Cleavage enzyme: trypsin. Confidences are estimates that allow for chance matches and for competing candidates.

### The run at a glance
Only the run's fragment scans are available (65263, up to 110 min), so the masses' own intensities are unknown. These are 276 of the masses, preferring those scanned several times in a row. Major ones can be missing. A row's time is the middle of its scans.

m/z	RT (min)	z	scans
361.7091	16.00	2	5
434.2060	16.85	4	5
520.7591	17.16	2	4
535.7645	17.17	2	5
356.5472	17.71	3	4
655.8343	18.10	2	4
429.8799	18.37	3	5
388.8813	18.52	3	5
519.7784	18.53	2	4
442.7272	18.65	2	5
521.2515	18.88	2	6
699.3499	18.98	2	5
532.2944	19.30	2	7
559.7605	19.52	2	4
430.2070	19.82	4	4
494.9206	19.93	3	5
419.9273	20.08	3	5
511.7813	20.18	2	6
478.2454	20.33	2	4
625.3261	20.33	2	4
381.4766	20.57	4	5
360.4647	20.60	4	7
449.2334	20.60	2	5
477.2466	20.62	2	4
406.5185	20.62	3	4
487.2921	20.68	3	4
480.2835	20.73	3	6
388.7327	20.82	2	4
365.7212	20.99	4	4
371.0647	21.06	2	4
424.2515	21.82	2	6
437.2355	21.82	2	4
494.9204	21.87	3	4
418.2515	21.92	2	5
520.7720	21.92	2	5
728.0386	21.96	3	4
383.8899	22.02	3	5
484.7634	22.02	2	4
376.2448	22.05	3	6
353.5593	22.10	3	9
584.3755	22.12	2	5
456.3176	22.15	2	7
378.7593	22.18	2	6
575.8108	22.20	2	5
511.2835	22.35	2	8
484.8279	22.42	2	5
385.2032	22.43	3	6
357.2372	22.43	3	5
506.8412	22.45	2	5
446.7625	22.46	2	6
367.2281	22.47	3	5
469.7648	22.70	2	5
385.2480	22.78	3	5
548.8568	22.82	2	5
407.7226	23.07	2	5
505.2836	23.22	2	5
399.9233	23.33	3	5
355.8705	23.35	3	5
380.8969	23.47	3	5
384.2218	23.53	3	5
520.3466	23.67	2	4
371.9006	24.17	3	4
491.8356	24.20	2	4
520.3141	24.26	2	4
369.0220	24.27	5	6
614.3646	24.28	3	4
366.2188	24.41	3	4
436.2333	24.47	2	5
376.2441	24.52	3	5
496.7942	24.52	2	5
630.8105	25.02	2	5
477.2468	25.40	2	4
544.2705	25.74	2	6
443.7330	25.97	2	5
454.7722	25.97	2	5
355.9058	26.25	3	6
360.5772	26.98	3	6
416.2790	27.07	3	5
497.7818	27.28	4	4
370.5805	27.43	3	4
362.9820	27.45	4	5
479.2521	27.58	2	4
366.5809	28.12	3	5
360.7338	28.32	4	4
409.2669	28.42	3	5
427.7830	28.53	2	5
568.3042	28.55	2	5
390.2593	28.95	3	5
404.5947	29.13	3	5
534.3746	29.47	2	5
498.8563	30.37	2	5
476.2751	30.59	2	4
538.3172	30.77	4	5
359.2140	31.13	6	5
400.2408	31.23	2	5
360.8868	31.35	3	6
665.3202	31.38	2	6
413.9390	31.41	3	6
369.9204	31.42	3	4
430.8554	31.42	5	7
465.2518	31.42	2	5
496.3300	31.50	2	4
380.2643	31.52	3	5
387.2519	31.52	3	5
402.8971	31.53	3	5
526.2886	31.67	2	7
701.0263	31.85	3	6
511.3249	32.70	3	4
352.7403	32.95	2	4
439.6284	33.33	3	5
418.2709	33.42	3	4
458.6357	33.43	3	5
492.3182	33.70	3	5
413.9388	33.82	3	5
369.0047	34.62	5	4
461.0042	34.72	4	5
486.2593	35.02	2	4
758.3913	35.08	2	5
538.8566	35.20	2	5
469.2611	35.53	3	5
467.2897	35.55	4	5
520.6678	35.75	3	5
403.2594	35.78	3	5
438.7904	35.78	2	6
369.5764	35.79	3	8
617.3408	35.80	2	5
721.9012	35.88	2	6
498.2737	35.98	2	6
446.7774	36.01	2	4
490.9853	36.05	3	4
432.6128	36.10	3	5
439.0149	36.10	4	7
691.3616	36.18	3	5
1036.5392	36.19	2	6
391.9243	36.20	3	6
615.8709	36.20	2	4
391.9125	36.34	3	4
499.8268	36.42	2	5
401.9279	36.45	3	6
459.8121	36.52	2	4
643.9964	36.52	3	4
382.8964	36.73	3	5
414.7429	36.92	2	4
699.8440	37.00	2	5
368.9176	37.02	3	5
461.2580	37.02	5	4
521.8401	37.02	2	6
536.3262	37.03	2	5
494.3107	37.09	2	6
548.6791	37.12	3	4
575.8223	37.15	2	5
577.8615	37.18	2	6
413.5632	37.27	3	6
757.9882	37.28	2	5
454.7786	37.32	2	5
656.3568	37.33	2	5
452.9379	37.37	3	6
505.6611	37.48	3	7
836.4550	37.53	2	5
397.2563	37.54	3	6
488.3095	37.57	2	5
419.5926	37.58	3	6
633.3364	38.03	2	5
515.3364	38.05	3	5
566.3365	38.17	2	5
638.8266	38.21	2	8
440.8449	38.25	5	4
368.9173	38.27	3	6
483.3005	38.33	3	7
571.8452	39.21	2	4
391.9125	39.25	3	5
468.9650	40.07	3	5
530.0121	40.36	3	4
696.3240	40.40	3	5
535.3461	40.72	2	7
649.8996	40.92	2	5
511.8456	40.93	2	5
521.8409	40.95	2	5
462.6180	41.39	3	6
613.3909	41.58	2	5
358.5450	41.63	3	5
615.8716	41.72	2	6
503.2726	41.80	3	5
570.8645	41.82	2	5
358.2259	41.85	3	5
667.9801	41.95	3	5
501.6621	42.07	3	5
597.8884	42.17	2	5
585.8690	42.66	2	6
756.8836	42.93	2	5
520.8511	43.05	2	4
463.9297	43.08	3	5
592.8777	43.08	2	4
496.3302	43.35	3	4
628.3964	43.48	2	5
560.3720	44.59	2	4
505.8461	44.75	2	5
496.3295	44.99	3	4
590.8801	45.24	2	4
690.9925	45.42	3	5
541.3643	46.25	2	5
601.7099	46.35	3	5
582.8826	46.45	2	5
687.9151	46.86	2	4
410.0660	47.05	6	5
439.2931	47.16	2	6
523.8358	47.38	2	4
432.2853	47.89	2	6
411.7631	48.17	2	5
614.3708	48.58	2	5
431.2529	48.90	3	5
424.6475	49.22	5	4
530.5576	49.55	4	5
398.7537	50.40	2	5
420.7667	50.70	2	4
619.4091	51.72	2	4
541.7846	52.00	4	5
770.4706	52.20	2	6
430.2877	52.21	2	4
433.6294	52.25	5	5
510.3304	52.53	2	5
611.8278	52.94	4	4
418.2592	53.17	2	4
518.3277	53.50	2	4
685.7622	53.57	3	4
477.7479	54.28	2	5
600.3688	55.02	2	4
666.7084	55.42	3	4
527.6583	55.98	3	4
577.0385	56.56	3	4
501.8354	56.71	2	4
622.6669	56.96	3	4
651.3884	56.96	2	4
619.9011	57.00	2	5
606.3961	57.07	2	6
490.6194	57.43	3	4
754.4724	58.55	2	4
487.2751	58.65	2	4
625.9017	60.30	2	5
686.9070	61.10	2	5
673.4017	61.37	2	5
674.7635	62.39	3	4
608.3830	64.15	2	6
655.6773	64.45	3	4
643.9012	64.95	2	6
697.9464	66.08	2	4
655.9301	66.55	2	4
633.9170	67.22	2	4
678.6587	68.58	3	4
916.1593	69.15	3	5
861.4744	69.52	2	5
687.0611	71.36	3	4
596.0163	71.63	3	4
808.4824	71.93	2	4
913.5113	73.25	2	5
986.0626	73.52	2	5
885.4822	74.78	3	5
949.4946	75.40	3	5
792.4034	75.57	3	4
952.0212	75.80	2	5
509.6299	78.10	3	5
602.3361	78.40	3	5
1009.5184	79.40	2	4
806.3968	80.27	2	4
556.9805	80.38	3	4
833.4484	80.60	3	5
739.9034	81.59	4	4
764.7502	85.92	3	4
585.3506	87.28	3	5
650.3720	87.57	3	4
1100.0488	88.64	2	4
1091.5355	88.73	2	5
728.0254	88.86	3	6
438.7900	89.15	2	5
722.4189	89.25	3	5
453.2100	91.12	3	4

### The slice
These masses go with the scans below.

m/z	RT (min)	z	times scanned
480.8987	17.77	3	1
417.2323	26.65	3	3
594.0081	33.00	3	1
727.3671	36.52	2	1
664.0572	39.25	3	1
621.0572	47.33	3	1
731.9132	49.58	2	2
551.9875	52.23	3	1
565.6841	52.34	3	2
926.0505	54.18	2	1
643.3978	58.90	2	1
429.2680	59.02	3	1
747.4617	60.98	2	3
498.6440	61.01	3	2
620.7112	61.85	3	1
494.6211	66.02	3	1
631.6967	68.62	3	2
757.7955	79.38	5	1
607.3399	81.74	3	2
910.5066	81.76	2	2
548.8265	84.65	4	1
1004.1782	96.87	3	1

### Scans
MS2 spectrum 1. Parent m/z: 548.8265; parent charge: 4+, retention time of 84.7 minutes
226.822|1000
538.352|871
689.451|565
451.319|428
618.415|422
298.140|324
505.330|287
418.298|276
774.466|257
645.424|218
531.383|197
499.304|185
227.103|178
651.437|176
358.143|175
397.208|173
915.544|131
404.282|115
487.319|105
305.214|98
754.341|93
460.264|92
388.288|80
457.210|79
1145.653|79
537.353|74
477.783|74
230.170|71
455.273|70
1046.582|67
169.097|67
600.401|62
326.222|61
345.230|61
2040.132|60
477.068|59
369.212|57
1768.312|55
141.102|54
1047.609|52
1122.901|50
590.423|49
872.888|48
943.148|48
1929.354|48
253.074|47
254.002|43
Fragment annotation:
451.32  y1 +K(tmtpro)
538.35  y2 +S
651.44  y3 +I
326.22  y3++
404.28  b1 +(tmtpro)-V
505.33  b2 +T
618.42  b3 +L
689.45  b4 +A
915.54  b6 +PE
1046.58  b7 +M
1145.65  b8 +V
487.32  b2-H2O
600.40  b3-H2O
590.42  a3
141.10  int AP-CO
169.10  int AP
227.10  int PE
298.14  int APE
358.14  int PEM
397.21  int VPAE
457.21  int PEMV
305.21  tag ion
Ranked matches:
1) (tmtpro)-VTLAPEMVPAEVISK(tmtpro) - very high

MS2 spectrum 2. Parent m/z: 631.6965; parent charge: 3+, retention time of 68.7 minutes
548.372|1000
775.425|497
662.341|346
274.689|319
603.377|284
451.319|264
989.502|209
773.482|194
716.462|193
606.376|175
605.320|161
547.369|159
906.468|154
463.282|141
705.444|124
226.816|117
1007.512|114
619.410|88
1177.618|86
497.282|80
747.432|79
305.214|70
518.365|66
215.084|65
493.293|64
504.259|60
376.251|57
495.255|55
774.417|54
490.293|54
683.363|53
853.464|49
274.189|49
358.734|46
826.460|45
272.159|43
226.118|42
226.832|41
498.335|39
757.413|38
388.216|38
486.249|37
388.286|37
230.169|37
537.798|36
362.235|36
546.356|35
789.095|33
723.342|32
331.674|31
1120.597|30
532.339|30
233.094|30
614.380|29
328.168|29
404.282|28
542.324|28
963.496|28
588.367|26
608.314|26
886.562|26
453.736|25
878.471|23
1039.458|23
Fragment annotation:
451.32  y1 +K(tmtpro)
548.37  y2 +P
274.69  y2++
619.41  y3 +A
716.46  y4 +P
358.73  y4++
773.48  y5 +G
886.56  y6 +L
376.25  b1 +(tmtpro)-A
490.29  b2 +N
605.32  b3 +N(deam)
662.34  b4 +G
775.43  b5 +L
906.47  b6 +M
1007.51  b7 +T
1120.60  b8 +L
1177.62  b9 +G
757.41  b5-H2O
989.50  b7-H2O
747.43  a5
878.47  a6
215.08  int MT-H2O
226.12  int GPA
233.09  int MT
272.16  int TLG
305.21  tag ion
Ranked matches:
1) (tmtpro)-ANN(deam)GLMTLGPAPK(tmtpro) - very high

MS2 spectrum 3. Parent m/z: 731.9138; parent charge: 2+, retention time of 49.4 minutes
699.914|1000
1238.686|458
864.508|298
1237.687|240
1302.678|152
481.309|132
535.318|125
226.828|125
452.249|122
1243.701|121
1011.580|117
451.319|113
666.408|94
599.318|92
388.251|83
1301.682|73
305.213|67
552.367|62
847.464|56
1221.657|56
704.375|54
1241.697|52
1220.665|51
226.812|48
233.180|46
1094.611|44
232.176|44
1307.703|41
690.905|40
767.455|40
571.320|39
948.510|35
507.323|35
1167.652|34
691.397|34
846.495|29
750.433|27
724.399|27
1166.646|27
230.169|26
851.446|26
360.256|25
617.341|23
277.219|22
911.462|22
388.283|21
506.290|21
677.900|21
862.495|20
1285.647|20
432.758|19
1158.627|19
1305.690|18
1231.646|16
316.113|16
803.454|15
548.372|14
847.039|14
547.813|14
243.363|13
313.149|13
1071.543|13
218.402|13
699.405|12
Fragment annotation:
451.32  y1 +K(tmtpro)
552.37  y2 +T
666.41  y3 +N
767.46  y4 +T
864.51  y5 +P
432.76  y5++
1011.58  y6 +F
506.29  y6++
452.25  b1 +(tmtpro)-M(ox)
599.32  b2 +F
911.46  b5 +PTN
750.43  y4-NH3
846.50  y5-H2O
535.32  b2-CH4SO
847.46  b5-CH4SO
948.51  b6-CH4SO
571.32  a2
699.91  parent-CH4SO++
313.15  int PTN
305.21  tag ion
Ranked matches:
1) (tmtpro)-M(ox)FPTNTK(tmtpro) - very high

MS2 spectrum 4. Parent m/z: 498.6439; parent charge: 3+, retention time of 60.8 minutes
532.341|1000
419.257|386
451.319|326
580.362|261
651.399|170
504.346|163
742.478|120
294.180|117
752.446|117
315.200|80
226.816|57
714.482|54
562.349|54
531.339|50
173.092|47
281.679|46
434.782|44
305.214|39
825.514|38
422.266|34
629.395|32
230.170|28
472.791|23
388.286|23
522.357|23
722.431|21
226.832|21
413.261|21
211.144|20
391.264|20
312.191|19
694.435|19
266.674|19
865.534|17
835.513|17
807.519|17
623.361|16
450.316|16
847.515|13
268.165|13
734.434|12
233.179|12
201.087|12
Fragment annotation:
451.32  y1 +K(tmtpro)
580.36  y2 +E
651.40  y3 +A
752.45  y4 +T
865.53  y5 +L
419.26  b1 +(tmtpro)-N
532.34  b2 +L
629.40  b3 +P
742.48  b4 +L
562.35  y2-H2O
281.68  y2-H2O++
734.43  y4-H2O
847.52  y5-H2O
472.79  y6-H2O++
825.51  b5-H2O
391.26  a1
504.35  a2
714.48  a4
173.09  int TA
201.09  int AE
211.14  int LP
294.18  int PLT-H2O
312.19  int PLT
305.21  tag ion
Ranked matches:
1) (tmtpro)-NLPLTAEK(tmtpro) - very high

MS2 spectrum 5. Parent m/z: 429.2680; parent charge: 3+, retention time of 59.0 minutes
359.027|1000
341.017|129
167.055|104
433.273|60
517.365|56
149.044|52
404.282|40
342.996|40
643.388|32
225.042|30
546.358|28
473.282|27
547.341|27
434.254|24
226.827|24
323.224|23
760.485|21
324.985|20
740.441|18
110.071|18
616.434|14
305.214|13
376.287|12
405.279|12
Fragment annotation:
473.28  y4
643.39  y6 +GL
740.44  y7 +P
433.27  b1 +(tmtpro)-Q
546.36  b2 +L
405.28  a1
305.21  tag ion
Ranked matches:
1) (tmtpro)-QLPGLAVQR - high

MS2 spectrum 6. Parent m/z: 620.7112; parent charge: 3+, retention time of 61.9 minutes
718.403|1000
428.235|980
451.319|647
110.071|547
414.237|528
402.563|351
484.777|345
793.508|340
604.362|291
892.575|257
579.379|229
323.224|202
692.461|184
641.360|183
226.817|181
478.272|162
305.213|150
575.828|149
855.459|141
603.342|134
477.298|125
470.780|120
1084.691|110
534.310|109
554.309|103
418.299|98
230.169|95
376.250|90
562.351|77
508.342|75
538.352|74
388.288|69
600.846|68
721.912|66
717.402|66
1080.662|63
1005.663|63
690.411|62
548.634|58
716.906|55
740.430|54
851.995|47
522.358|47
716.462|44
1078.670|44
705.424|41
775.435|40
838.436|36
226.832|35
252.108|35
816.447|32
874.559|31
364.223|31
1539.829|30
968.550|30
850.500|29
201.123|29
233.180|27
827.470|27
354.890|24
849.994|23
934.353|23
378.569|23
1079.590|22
Fragment annotation:
451.32  y1 +K(tmtpro)
579.38  y2 +Q
692.46  y3 +L
793.51  y4 +T
892.58  y5 +V
1005.66  y6 +L
376.25  b1 +(tmtpro)-A
604.36  b3 +ID
718.40  b4 +N
855.46  b5 +H
428.24  b5++
968.55  b6 +L
484.78  b6++
534.31  b7++ +V
562.35  y2-NH3
874.56  y5-H2O
838.44  b5-NH3
575.83  b8-H2O++
690.41  a4
827.47  a5
201.12  int VT
252.11  int NH
110.07  imm(H)
305.21  tag ion
Ranked matches:
1) (tmtpro)-AIDNHLVTLQK(tmtpro) - very high

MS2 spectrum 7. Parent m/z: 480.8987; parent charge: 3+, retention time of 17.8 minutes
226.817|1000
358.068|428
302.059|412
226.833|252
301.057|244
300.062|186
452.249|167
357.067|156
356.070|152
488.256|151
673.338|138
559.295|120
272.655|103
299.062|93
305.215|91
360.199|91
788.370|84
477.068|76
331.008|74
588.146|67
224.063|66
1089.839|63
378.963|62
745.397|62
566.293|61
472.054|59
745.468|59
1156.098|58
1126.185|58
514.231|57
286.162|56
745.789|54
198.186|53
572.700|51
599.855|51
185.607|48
Fragment annotation:
360.20  y3 +NAR
488.26  y4 +Q
559.30  y5 +A
673.34  y6 +N
788.37  y7 +D
452.25  b1 +(tmtpro)-M(ox)
566.29  b2 +N
305.22  tag ion
Ranked matches:
1) (tmtpro)-M(ox)NSDNAQNAR - very high

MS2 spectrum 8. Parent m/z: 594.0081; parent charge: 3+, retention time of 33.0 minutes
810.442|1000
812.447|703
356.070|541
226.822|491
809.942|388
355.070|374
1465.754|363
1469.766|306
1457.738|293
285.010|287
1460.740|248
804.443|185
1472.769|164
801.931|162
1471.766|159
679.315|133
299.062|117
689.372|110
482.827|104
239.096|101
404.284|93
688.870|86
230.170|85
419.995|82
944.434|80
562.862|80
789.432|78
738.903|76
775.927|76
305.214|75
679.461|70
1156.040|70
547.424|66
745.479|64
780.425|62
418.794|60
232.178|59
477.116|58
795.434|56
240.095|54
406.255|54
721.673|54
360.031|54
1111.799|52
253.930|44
Fragment annotation:
679.32  y5
944.43  y7 +QH
688.87  y8++ +K(tmtpro)
404.28  b1 +(tmtpro)-V
418.79  b2++ +K(tmtpro)
482.83  b3++ +Q
305.21  tag ion
689.37  y8++ 13C
Ranked matches:
1) (tmtpro)-VK(tmtpro)QHNNFER - high

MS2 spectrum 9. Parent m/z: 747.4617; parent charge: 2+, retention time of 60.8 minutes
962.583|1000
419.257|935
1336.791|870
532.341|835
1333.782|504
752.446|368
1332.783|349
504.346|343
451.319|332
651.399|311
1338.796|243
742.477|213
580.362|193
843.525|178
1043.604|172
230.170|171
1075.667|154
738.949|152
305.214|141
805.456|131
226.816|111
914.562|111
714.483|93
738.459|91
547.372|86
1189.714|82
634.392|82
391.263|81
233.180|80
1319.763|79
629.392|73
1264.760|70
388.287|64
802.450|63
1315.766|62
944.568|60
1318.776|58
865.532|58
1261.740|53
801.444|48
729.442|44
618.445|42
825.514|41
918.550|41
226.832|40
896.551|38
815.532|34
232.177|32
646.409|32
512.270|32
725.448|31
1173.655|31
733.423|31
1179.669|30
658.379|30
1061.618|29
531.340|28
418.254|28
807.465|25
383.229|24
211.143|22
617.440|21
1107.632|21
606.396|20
Same neutral mass as scan 4, in a different charge state and at about the same time. The peaks in common include scan 4's b2, b3, b4, y1, y2, y3, y4 and y5.
Fragment annotation:
451.32  y1 +K(tmtpro)
580.36  y2 +E
651.40  y3 +A
752.45  y4 +T
865.53  y5 +L
962.58  y6 +P
1075.67  y7 +L
419.26  b1 +(tmtpro)-N
532.34  b2 +L
629.39  b3 +P
742.48  b4 +L
843.53  b5 +T
914.56  b6 +A
1043.60  b7 +E
944.57  y6-H2O
725.45  b4-NH3
825.51  b5-H2O
896.55  b6-H2O
391.26  a1
504.35  a2
714.48  a4
815.53  a5
738.46  parent-H2O++
738.95  parent-NH3++
211.14  int LP
383.23  int PLTA
512.27  int PLTAE
305.21  tag ion
Ranked matches:
1) (tmtpro)-NLPLTAEK(tmtpro) - very high

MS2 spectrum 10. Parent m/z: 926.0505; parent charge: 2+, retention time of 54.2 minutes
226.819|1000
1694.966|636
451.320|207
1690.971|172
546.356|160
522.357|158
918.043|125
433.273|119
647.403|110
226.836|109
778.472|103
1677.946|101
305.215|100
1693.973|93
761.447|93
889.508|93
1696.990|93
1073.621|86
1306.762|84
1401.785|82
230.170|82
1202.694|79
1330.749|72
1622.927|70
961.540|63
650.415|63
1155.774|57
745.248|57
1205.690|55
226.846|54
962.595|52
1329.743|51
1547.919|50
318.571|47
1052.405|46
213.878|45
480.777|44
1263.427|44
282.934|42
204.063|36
Fragment annotation:
451.32  y1 +K(tmtpro)
522.36  y2 +A
650.42  y3 +Q
778.47  y4 +Q
962.60  y6 +AL
433.27  b2 +(tmtpro)-GA
546.36  b3 +L
647.40  b4 +T
761.45  b6 +GG
889.51  b7 +Q
1073.62  b9 +AL
1329.74  b11 +QQ
305.22  tag ion
1330.75  b11 13C
Ranked matches:
1) (tmtpro)-GALTGGQALQQAK(tmtpro) - very high

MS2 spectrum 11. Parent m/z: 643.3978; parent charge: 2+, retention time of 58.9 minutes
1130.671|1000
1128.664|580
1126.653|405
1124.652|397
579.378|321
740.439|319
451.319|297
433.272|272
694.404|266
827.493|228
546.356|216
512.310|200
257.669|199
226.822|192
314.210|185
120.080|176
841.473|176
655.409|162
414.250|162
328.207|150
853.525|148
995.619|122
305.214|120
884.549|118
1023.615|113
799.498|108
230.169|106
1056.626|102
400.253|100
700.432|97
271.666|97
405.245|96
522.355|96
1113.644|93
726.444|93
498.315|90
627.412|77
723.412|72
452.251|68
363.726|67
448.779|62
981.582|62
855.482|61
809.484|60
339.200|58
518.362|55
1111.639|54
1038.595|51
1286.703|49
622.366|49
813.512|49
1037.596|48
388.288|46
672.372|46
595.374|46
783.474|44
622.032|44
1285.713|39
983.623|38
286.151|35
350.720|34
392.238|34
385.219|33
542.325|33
The same neutral mass as scan 5, at another charge and at about the same time. The peaks in common include that scan's b1, b2 and y7.
Fragment annotation:
740.44  y7
853.53  y8 +L
433.27  b1 +(tmtpro)-Q
546.36  b2 +L
700.43  b4 +PG
813.51  b5 +L
884.55  b6 +A
983.62  b7 +V
286.15  y2-NH3
385.22  y3-NH3
723.41  y7-NH3
518.36  a2
305.21  tag ion
Ranked matches:
1) (tmtpro)-QLPGLAVQR - very high

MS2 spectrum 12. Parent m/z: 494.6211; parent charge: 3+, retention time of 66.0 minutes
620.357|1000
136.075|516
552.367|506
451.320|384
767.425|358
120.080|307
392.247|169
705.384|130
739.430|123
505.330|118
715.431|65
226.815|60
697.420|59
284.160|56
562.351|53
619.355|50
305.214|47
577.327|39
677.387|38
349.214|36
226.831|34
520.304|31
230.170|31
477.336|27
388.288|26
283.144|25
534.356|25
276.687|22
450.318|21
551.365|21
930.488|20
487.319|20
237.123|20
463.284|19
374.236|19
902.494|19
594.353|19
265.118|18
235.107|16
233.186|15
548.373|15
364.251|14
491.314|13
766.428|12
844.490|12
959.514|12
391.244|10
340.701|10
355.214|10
Fragment annotation:
451.32  y1 +K(tmtpro)
552.37  y2 +T
276.69  y2++
715.43  y3 +Y
392.25  b1 +(tmtpro)-S
505.33  b2 +I
620.36  b3 +D
767.43  b4 +F
930.49  b5 +Y
534.36  y2-H2O
697.42  y3-H2O
349.21  y3-H2O++
844.49  y4-H2O
959.51  y5-H2O
487.32  b2-H2O
364.25  a1
477.34  a2
739.43  a4
902.49  a5
237.12  int YT-CO
265.12  int YT
120.08  imm(F)
136.08  imm(Y)
305.21  tag ion
Ranked matches:
1) (tmtpro)-SIDFYTK(tmtpro) - very high

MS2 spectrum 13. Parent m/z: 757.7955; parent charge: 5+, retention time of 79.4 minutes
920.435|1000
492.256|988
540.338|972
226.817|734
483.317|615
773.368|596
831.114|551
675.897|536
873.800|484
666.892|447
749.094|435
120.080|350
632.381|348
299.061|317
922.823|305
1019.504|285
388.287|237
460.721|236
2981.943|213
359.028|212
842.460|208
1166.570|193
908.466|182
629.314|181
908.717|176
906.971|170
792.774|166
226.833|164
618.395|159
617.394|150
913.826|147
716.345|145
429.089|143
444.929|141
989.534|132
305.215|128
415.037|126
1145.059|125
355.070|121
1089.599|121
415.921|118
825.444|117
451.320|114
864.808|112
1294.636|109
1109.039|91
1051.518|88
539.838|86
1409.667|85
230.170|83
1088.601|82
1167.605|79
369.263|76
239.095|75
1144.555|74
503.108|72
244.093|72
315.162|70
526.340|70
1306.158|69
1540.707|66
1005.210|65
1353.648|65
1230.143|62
Fragment annotation:
492.26  y4
629.31  y5 +H
315.16  y5++
716.35  y6 +S
773.37  y7 +G
920.44  y8 +F
460.72  y8++
1019.50  y9 +V
1166.57  y10 +F
1294.64  y11 +Q
1409.67  y12 +D
1540.71  y13 +M
1051.52  y15++ +EK(tmtpro)
1109.04  y16++ +D
1144.56  y17++ +A
1353.65  y21++
369.26  b1++ +(tmtpro)-K(tmtpro)
483.32  b3++ +ID
540.34  b4++ +N
632.38  b6++ +PS
675.90  b7++ +S
842.46  b10++ +FAD
749.09  b12+++ +EK(tmtpro)
792.77  b13+++ +M
831.11  b14+++ +D
873.80  b15+++ +Q
922.82  b16+++ +F
666.89  b7-H2O++
244.09  int DQ
120.08  imm(F)
305.22  tag ion
1145.06  y17++ 13C
Ranked matches:
1) (tmtpro)-K(tmtpro)IDNPSSFADEK(tmtpro)MDQFVFGSHPYGR - very high

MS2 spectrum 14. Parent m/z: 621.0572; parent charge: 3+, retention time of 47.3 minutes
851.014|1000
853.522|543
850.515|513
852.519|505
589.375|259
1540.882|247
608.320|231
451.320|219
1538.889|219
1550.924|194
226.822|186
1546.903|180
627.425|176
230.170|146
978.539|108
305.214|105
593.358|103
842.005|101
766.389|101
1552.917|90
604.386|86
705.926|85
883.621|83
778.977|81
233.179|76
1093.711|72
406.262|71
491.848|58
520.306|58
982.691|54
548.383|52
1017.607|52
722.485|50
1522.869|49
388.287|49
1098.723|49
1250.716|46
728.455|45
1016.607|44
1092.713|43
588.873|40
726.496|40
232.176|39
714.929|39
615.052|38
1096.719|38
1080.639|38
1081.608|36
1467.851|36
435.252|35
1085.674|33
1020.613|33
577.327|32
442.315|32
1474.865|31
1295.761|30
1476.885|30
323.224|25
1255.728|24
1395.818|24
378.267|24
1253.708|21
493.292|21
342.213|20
Fragment annotation:
451.32  y1 +K(tmtpro)
883.62  y2 +K(tmtpro)
442.32  y2++
982.69  y3 +V
491.85  y3++
627.43  y6++ +GTL
728.46  y8++ +SD
406.26  b1 +(tmtpro)-T
493.29  b2 +S
608.32  b3 +D
766.39  b5 +GT
978.54  b7 +LV
705.93  b8++ +K(tmtpro)
378.27  a1
615.05  parent-H2O+++
305.21  tag ion
Ranked matches:
1) (tmtpro)-TSDGTLVK(tmtpro)K(tmtpro) - low
2) (tmtpro)-TSDGTIVK(tmtpro)K(tmtpro) - low

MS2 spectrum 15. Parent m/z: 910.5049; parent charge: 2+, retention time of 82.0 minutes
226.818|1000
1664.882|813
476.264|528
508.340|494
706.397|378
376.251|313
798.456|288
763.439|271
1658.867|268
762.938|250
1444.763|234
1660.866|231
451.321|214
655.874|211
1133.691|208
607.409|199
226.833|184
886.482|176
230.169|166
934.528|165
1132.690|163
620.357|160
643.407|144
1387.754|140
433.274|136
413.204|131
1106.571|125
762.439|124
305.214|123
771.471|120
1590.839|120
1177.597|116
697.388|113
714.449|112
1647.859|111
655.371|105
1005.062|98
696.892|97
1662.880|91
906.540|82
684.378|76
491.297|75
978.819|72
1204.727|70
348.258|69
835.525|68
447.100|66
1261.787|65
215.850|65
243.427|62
Fragment annotation:
476.26  y4
886.48  y8
1106.57  y10 +GY
1177.60  y11 +A
1387.75  y13 +PL
1444.76  y14 +G
376.25  b1 +(tmtpro)-A
433.27  b2 +G
643.41  b4 +PL
714.45  b5 +A
771.47  b6 +G
934.53  b7 +Y
348.26  a1
906.54  a7
305.21  tag ion
Ranked matches:
1) (tmtpro)-AGPLAGYPVVDMGIR - very high

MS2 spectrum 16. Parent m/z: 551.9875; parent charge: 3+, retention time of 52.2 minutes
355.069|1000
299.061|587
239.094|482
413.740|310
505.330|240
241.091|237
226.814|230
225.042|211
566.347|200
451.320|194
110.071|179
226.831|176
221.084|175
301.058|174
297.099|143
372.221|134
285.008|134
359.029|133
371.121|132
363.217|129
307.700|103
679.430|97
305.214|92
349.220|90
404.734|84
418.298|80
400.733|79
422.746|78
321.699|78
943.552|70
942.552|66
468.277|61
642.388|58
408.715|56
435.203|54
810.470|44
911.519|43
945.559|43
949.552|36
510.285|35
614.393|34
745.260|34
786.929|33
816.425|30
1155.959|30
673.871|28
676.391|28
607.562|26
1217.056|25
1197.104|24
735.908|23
Fragment annotation:
451.32  y1 +K(tmtpro)
566.35  y2 +D
679.43  y3 +I
810.47  y4 +M
911.52  y5 +T
418.30  b1 +(tmtpro)-L
505.33  b2 +S
642.39  b3 +H
321.70  b3++
372.22  b4++ +T
422.75  b5++ +T
363.22  b4-H2O++
413.74  b5-H2O++
614.39  a3
110.07  imm(H)
305.21  tag ion
Ranked matches:
1) (tmtpro)-LSHTTMIDK(tmtpro) - very high

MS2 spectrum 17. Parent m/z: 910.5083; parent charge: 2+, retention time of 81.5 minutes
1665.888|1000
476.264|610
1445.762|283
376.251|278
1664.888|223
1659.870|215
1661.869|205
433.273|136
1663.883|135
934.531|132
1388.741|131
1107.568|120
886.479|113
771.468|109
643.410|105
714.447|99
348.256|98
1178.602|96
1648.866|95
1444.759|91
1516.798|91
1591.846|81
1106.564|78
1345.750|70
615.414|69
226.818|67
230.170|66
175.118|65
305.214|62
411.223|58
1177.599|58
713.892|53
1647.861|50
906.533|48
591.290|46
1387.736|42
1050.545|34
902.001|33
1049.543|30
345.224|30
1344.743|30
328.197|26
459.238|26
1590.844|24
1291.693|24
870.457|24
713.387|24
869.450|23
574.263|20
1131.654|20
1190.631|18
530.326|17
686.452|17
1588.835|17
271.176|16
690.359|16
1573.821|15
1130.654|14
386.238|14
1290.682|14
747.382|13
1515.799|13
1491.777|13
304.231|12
Same precursor as scan 15 and at about the same time. Recurring here: that scan's b6, b7, y4, y8, y10, y11, y13 and y14.
Fragment annotation:
175.12  y1 +R
345.22  y3 +GI
476.26  y4 +M
591.29  y5 +D
690.36  y6 +V
886.48  y8 +PV
1049.54  y9 +Y
1106.56  y10 +G
1177.60  y11 +A
1290.68  y12 +L
1387.74  y13 +P
1444.76  y14 +G
376.25  b1 +(tmtpro)-A
433.27  b2 +G
530.33  b3 +P
643.41  b4 +L
714.45  b5 +A
771.47  b6 +G
934.53  b7 +Y
1130.65  b9 +PV
1344.74  b11 +VD
271.18  y2-NH3
328.20  y3-NH3
459.24  y4-NH3
574.26  y5-NH3
869.45  y8-NH3
348.26  a1
615.41  a4
686.45  a5
906.53  a7
411.22  int PVVD
305.21  tag ion
870.46  y8-NH3 13C
1050.55  y9 13C
1131.65  b9 13C
Ranked matches:
1) (tmtpro)-AGPLAGYPVVDMGIR - very high

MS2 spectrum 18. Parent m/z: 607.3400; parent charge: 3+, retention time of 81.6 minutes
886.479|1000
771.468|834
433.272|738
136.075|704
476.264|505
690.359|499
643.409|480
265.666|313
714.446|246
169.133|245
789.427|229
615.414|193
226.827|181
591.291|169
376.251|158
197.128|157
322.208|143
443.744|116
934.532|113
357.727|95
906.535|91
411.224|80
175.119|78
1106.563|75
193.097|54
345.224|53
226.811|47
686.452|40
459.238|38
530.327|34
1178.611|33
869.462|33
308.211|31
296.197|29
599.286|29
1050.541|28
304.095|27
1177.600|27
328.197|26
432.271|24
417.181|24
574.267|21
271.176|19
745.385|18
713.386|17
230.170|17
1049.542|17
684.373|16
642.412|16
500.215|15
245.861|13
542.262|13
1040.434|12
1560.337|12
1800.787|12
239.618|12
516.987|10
Same neutral mass as scan 15, in a different charge state and at about the same time. The peaks in common include scan 15's b4, b5, b6, b7, y4, y8, y10 and y11.
Fragment annotation:
175.12  y1 +R
345.22  y3 +GI
476.26  y4 +M
591.29  y5 +D
690.36  y6 +V
789.43  y7 +V
886.48  y8 +P
443.74  y8++
1049.54  y9 +Y
1106.56  y10 +G
1177.60  y11 +A
376.25  b1 +(tmtpro)-A
433.27  b2 +G
530.33  b3 +P
643.41  b4 +L
714.45  b5 +A
771.47  b6 +G
934.53  b7 +Y
271.18  y2-NH3
328.20  y3-NH3
459.24  y4-NH3
574.27  y5-NH3
869.46  y8-NH3
615.41  a4
686.45  a5
906.54  a7
169.13  int PV-CO
197.13  int PV
296.20  int PVV
304.10  int DMG
411.22  int PVVD
417.18  int DMGI
542.26  int PVVDM
599.29  int PVVDMG
136.08  imm(Y)
1178.61  y11 13C
Ranked matches:
1) (tmtpro)-AGPLAGYPVVDMGIR - very high

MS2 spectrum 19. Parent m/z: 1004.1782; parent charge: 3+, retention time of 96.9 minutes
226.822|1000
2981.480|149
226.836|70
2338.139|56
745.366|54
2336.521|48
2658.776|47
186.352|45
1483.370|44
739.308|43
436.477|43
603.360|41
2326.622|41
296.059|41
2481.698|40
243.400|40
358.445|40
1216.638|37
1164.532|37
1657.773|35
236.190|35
Fragment annotation: none
Ranked matches: none found

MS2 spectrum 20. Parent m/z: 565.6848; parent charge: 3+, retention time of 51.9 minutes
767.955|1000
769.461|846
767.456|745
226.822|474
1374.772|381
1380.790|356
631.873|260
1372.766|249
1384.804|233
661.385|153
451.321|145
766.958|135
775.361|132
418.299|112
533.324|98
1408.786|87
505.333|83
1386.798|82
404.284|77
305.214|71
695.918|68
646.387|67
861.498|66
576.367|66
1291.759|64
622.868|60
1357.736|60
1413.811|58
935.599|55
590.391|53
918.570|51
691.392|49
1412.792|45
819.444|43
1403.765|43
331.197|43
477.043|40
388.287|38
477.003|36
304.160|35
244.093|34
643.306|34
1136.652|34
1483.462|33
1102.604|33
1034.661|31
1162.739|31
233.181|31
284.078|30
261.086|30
Fragment annotation:
451.32  y1 +K(tmtpro)
935.60  y5
1034.66  y6 +V
1291.76  y8 +EQ
646.39  y8++
404.28  b1 +(tmtpro)-V
533.32  b2 +E
661.39  b3 +Q
861.50  b5 +VT
622.87  b8++ +NLR
590.39  y2-NH3
918.57  y5-NH3
505.33  a2
305.21  tag ion
Ranked matches:
1) (tmtpro)-VEQVTNLRK(tmtpro) - high

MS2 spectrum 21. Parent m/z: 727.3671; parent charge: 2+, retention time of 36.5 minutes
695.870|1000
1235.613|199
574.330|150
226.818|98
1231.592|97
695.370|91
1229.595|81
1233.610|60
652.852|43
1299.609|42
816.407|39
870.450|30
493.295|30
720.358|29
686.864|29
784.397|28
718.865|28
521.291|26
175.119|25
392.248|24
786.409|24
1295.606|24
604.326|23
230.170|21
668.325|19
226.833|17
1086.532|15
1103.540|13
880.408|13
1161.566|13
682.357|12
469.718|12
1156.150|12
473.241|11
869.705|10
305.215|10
Fragment annotation:
175.12  y1 +R
574.33  y6
786.41  y8 +PD
392.25  b1 +(tmtpro)-S
521.29  b2 +E
668.33  b3 +M(ox)
880.41  b5 +PD
604.33  b3-CH4SO
816.41  b5-CH4SO
493.30  a2
695.37  parent-CH4SO++
718.87  parent-NH3++
305.22  tag ion
Ranked matches:
1) (tmtpro)-SEM(ox)PDGAASLR - high

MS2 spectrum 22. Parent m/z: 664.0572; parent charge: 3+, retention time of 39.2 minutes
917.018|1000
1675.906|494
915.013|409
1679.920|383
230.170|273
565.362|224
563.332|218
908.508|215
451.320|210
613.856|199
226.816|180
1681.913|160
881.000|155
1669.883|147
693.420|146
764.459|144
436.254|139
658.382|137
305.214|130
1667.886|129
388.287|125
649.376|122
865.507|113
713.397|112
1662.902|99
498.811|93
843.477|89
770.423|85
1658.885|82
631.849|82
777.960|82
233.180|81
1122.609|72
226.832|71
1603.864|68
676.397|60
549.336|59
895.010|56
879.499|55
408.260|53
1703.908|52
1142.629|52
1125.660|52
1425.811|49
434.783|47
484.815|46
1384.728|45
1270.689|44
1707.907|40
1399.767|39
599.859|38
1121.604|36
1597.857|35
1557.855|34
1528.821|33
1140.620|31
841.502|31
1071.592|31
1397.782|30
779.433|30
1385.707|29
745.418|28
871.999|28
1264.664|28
Fragment annotation:
451.32  y1 +K(tmtpro)
565.36  y2 +N
693.42  y3 +Q
764.46  y4 +A
865.51  y5 +T
1122.61  y7 +QE
777.96  y8++ +K(tmtpro)
436.25  b1 +(tmtpro)-M
434.78  b2++ +K(tmtpro)
498.81  b3++ +Q
1125.66  b4 +E
563.33  b4++
613.86  b5++ +T
649.38  b6++ +A
1425.81  b7 +Q
713.40  b7++
770.42  b8++ +N
676.40  y3-NH3
408.26  a1
658.38  parent-NH3+++
305.21  tag ion
Ranked matches:
1) (tmtpro)-MK(tmtpro)QETAQNK(tmtpro) - very high

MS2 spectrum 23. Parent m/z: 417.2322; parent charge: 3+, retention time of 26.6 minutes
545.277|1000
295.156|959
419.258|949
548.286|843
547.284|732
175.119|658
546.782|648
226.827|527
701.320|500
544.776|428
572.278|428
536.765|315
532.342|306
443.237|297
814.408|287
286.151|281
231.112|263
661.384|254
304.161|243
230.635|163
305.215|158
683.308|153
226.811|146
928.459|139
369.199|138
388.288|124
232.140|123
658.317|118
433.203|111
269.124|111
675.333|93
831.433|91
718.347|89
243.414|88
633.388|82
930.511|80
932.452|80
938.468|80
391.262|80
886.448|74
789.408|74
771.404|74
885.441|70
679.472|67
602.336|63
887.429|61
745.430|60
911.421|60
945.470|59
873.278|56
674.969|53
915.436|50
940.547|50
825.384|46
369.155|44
Fragment annotation:
175.12  y1 +R
304.16  y2 +E
230.64  y3++ +R
295.16  y4++ +E
718.35  y5 +E
831.43  y6 +L
419.26  b1 +(tmtpro)-N
532.34  b2 +L
661.38  b3 +E
286.15  y2-H2O
443.24  y3-NH3
572.28  y4-NH3
701.32  y5-NH3
814.41  y6-NH3
391.26  a1
633.39  a3
305.22  tag ion
Ranked matches:
1) (tmtpro)-NLEERER - very high

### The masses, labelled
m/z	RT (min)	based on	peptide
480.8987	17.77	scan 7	(tmtpro)-M(ox)NSDNAQNAR
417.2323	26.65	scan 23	(tmtpro)-NLEERER
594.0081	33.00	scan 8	(tmtpro)-VK(tmtpro)QHNNFER
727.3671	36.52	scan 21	(tmtpro)-SEM(ox)PDGAASLR
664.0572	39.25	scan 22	(tmtpro)-MK(tmtpro)QETAQNK(tmtpro)
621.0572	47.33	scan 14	(tmtpro)-TSDGTLVK(tmtpro)K(tmtpro) (I or L uncertain)
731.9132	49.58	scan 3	(tmtpro)-M(ox)FPTNTK(tmtpro)
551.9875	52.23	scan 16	(tmtpro)-LSHTTMIDK(tmtpro)
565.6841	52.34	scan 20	(tmtpro)-VEQVTNLRK(tmtpro)
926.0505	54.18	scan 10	(tmtpro)-GALTGGQALQQAK(tmtpro)
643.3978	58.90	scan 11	(tmtpro)-QLPGLAVQR
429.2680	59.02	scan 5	(tmtpro)-QLPGLAVQR
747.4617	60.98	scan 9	(tmtpro)-NLPLTAEK(tmtpro)
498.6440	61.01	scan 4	(tmtpro)-NLPLTAEK(tmtpro)
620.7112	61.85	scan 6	(tmtpro)-AIDNHLVTLQK(tmtpro)
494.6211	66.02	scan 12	(tmtpro)-SIDFYTK(tmtpro)
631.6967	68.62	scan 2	(tmtpro)-ANN(deam)GLMTLGPAPK(tmtpro)
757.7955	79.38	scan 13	(tmtpro)-K(tmtpro)IDNPSSFADEK(tmtpro)MDQFVFGSHPYGR
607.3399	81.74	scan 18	(tmtpro)-AGPLAGYPVVDMGIR
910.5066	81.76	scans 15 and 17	(tmtpro)-AGPLAGYPVVDMGIR
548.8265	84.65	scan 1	(tmtpro)-VTLAPEMVPAEVISK(tmtpro)
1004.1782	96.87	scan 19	unknown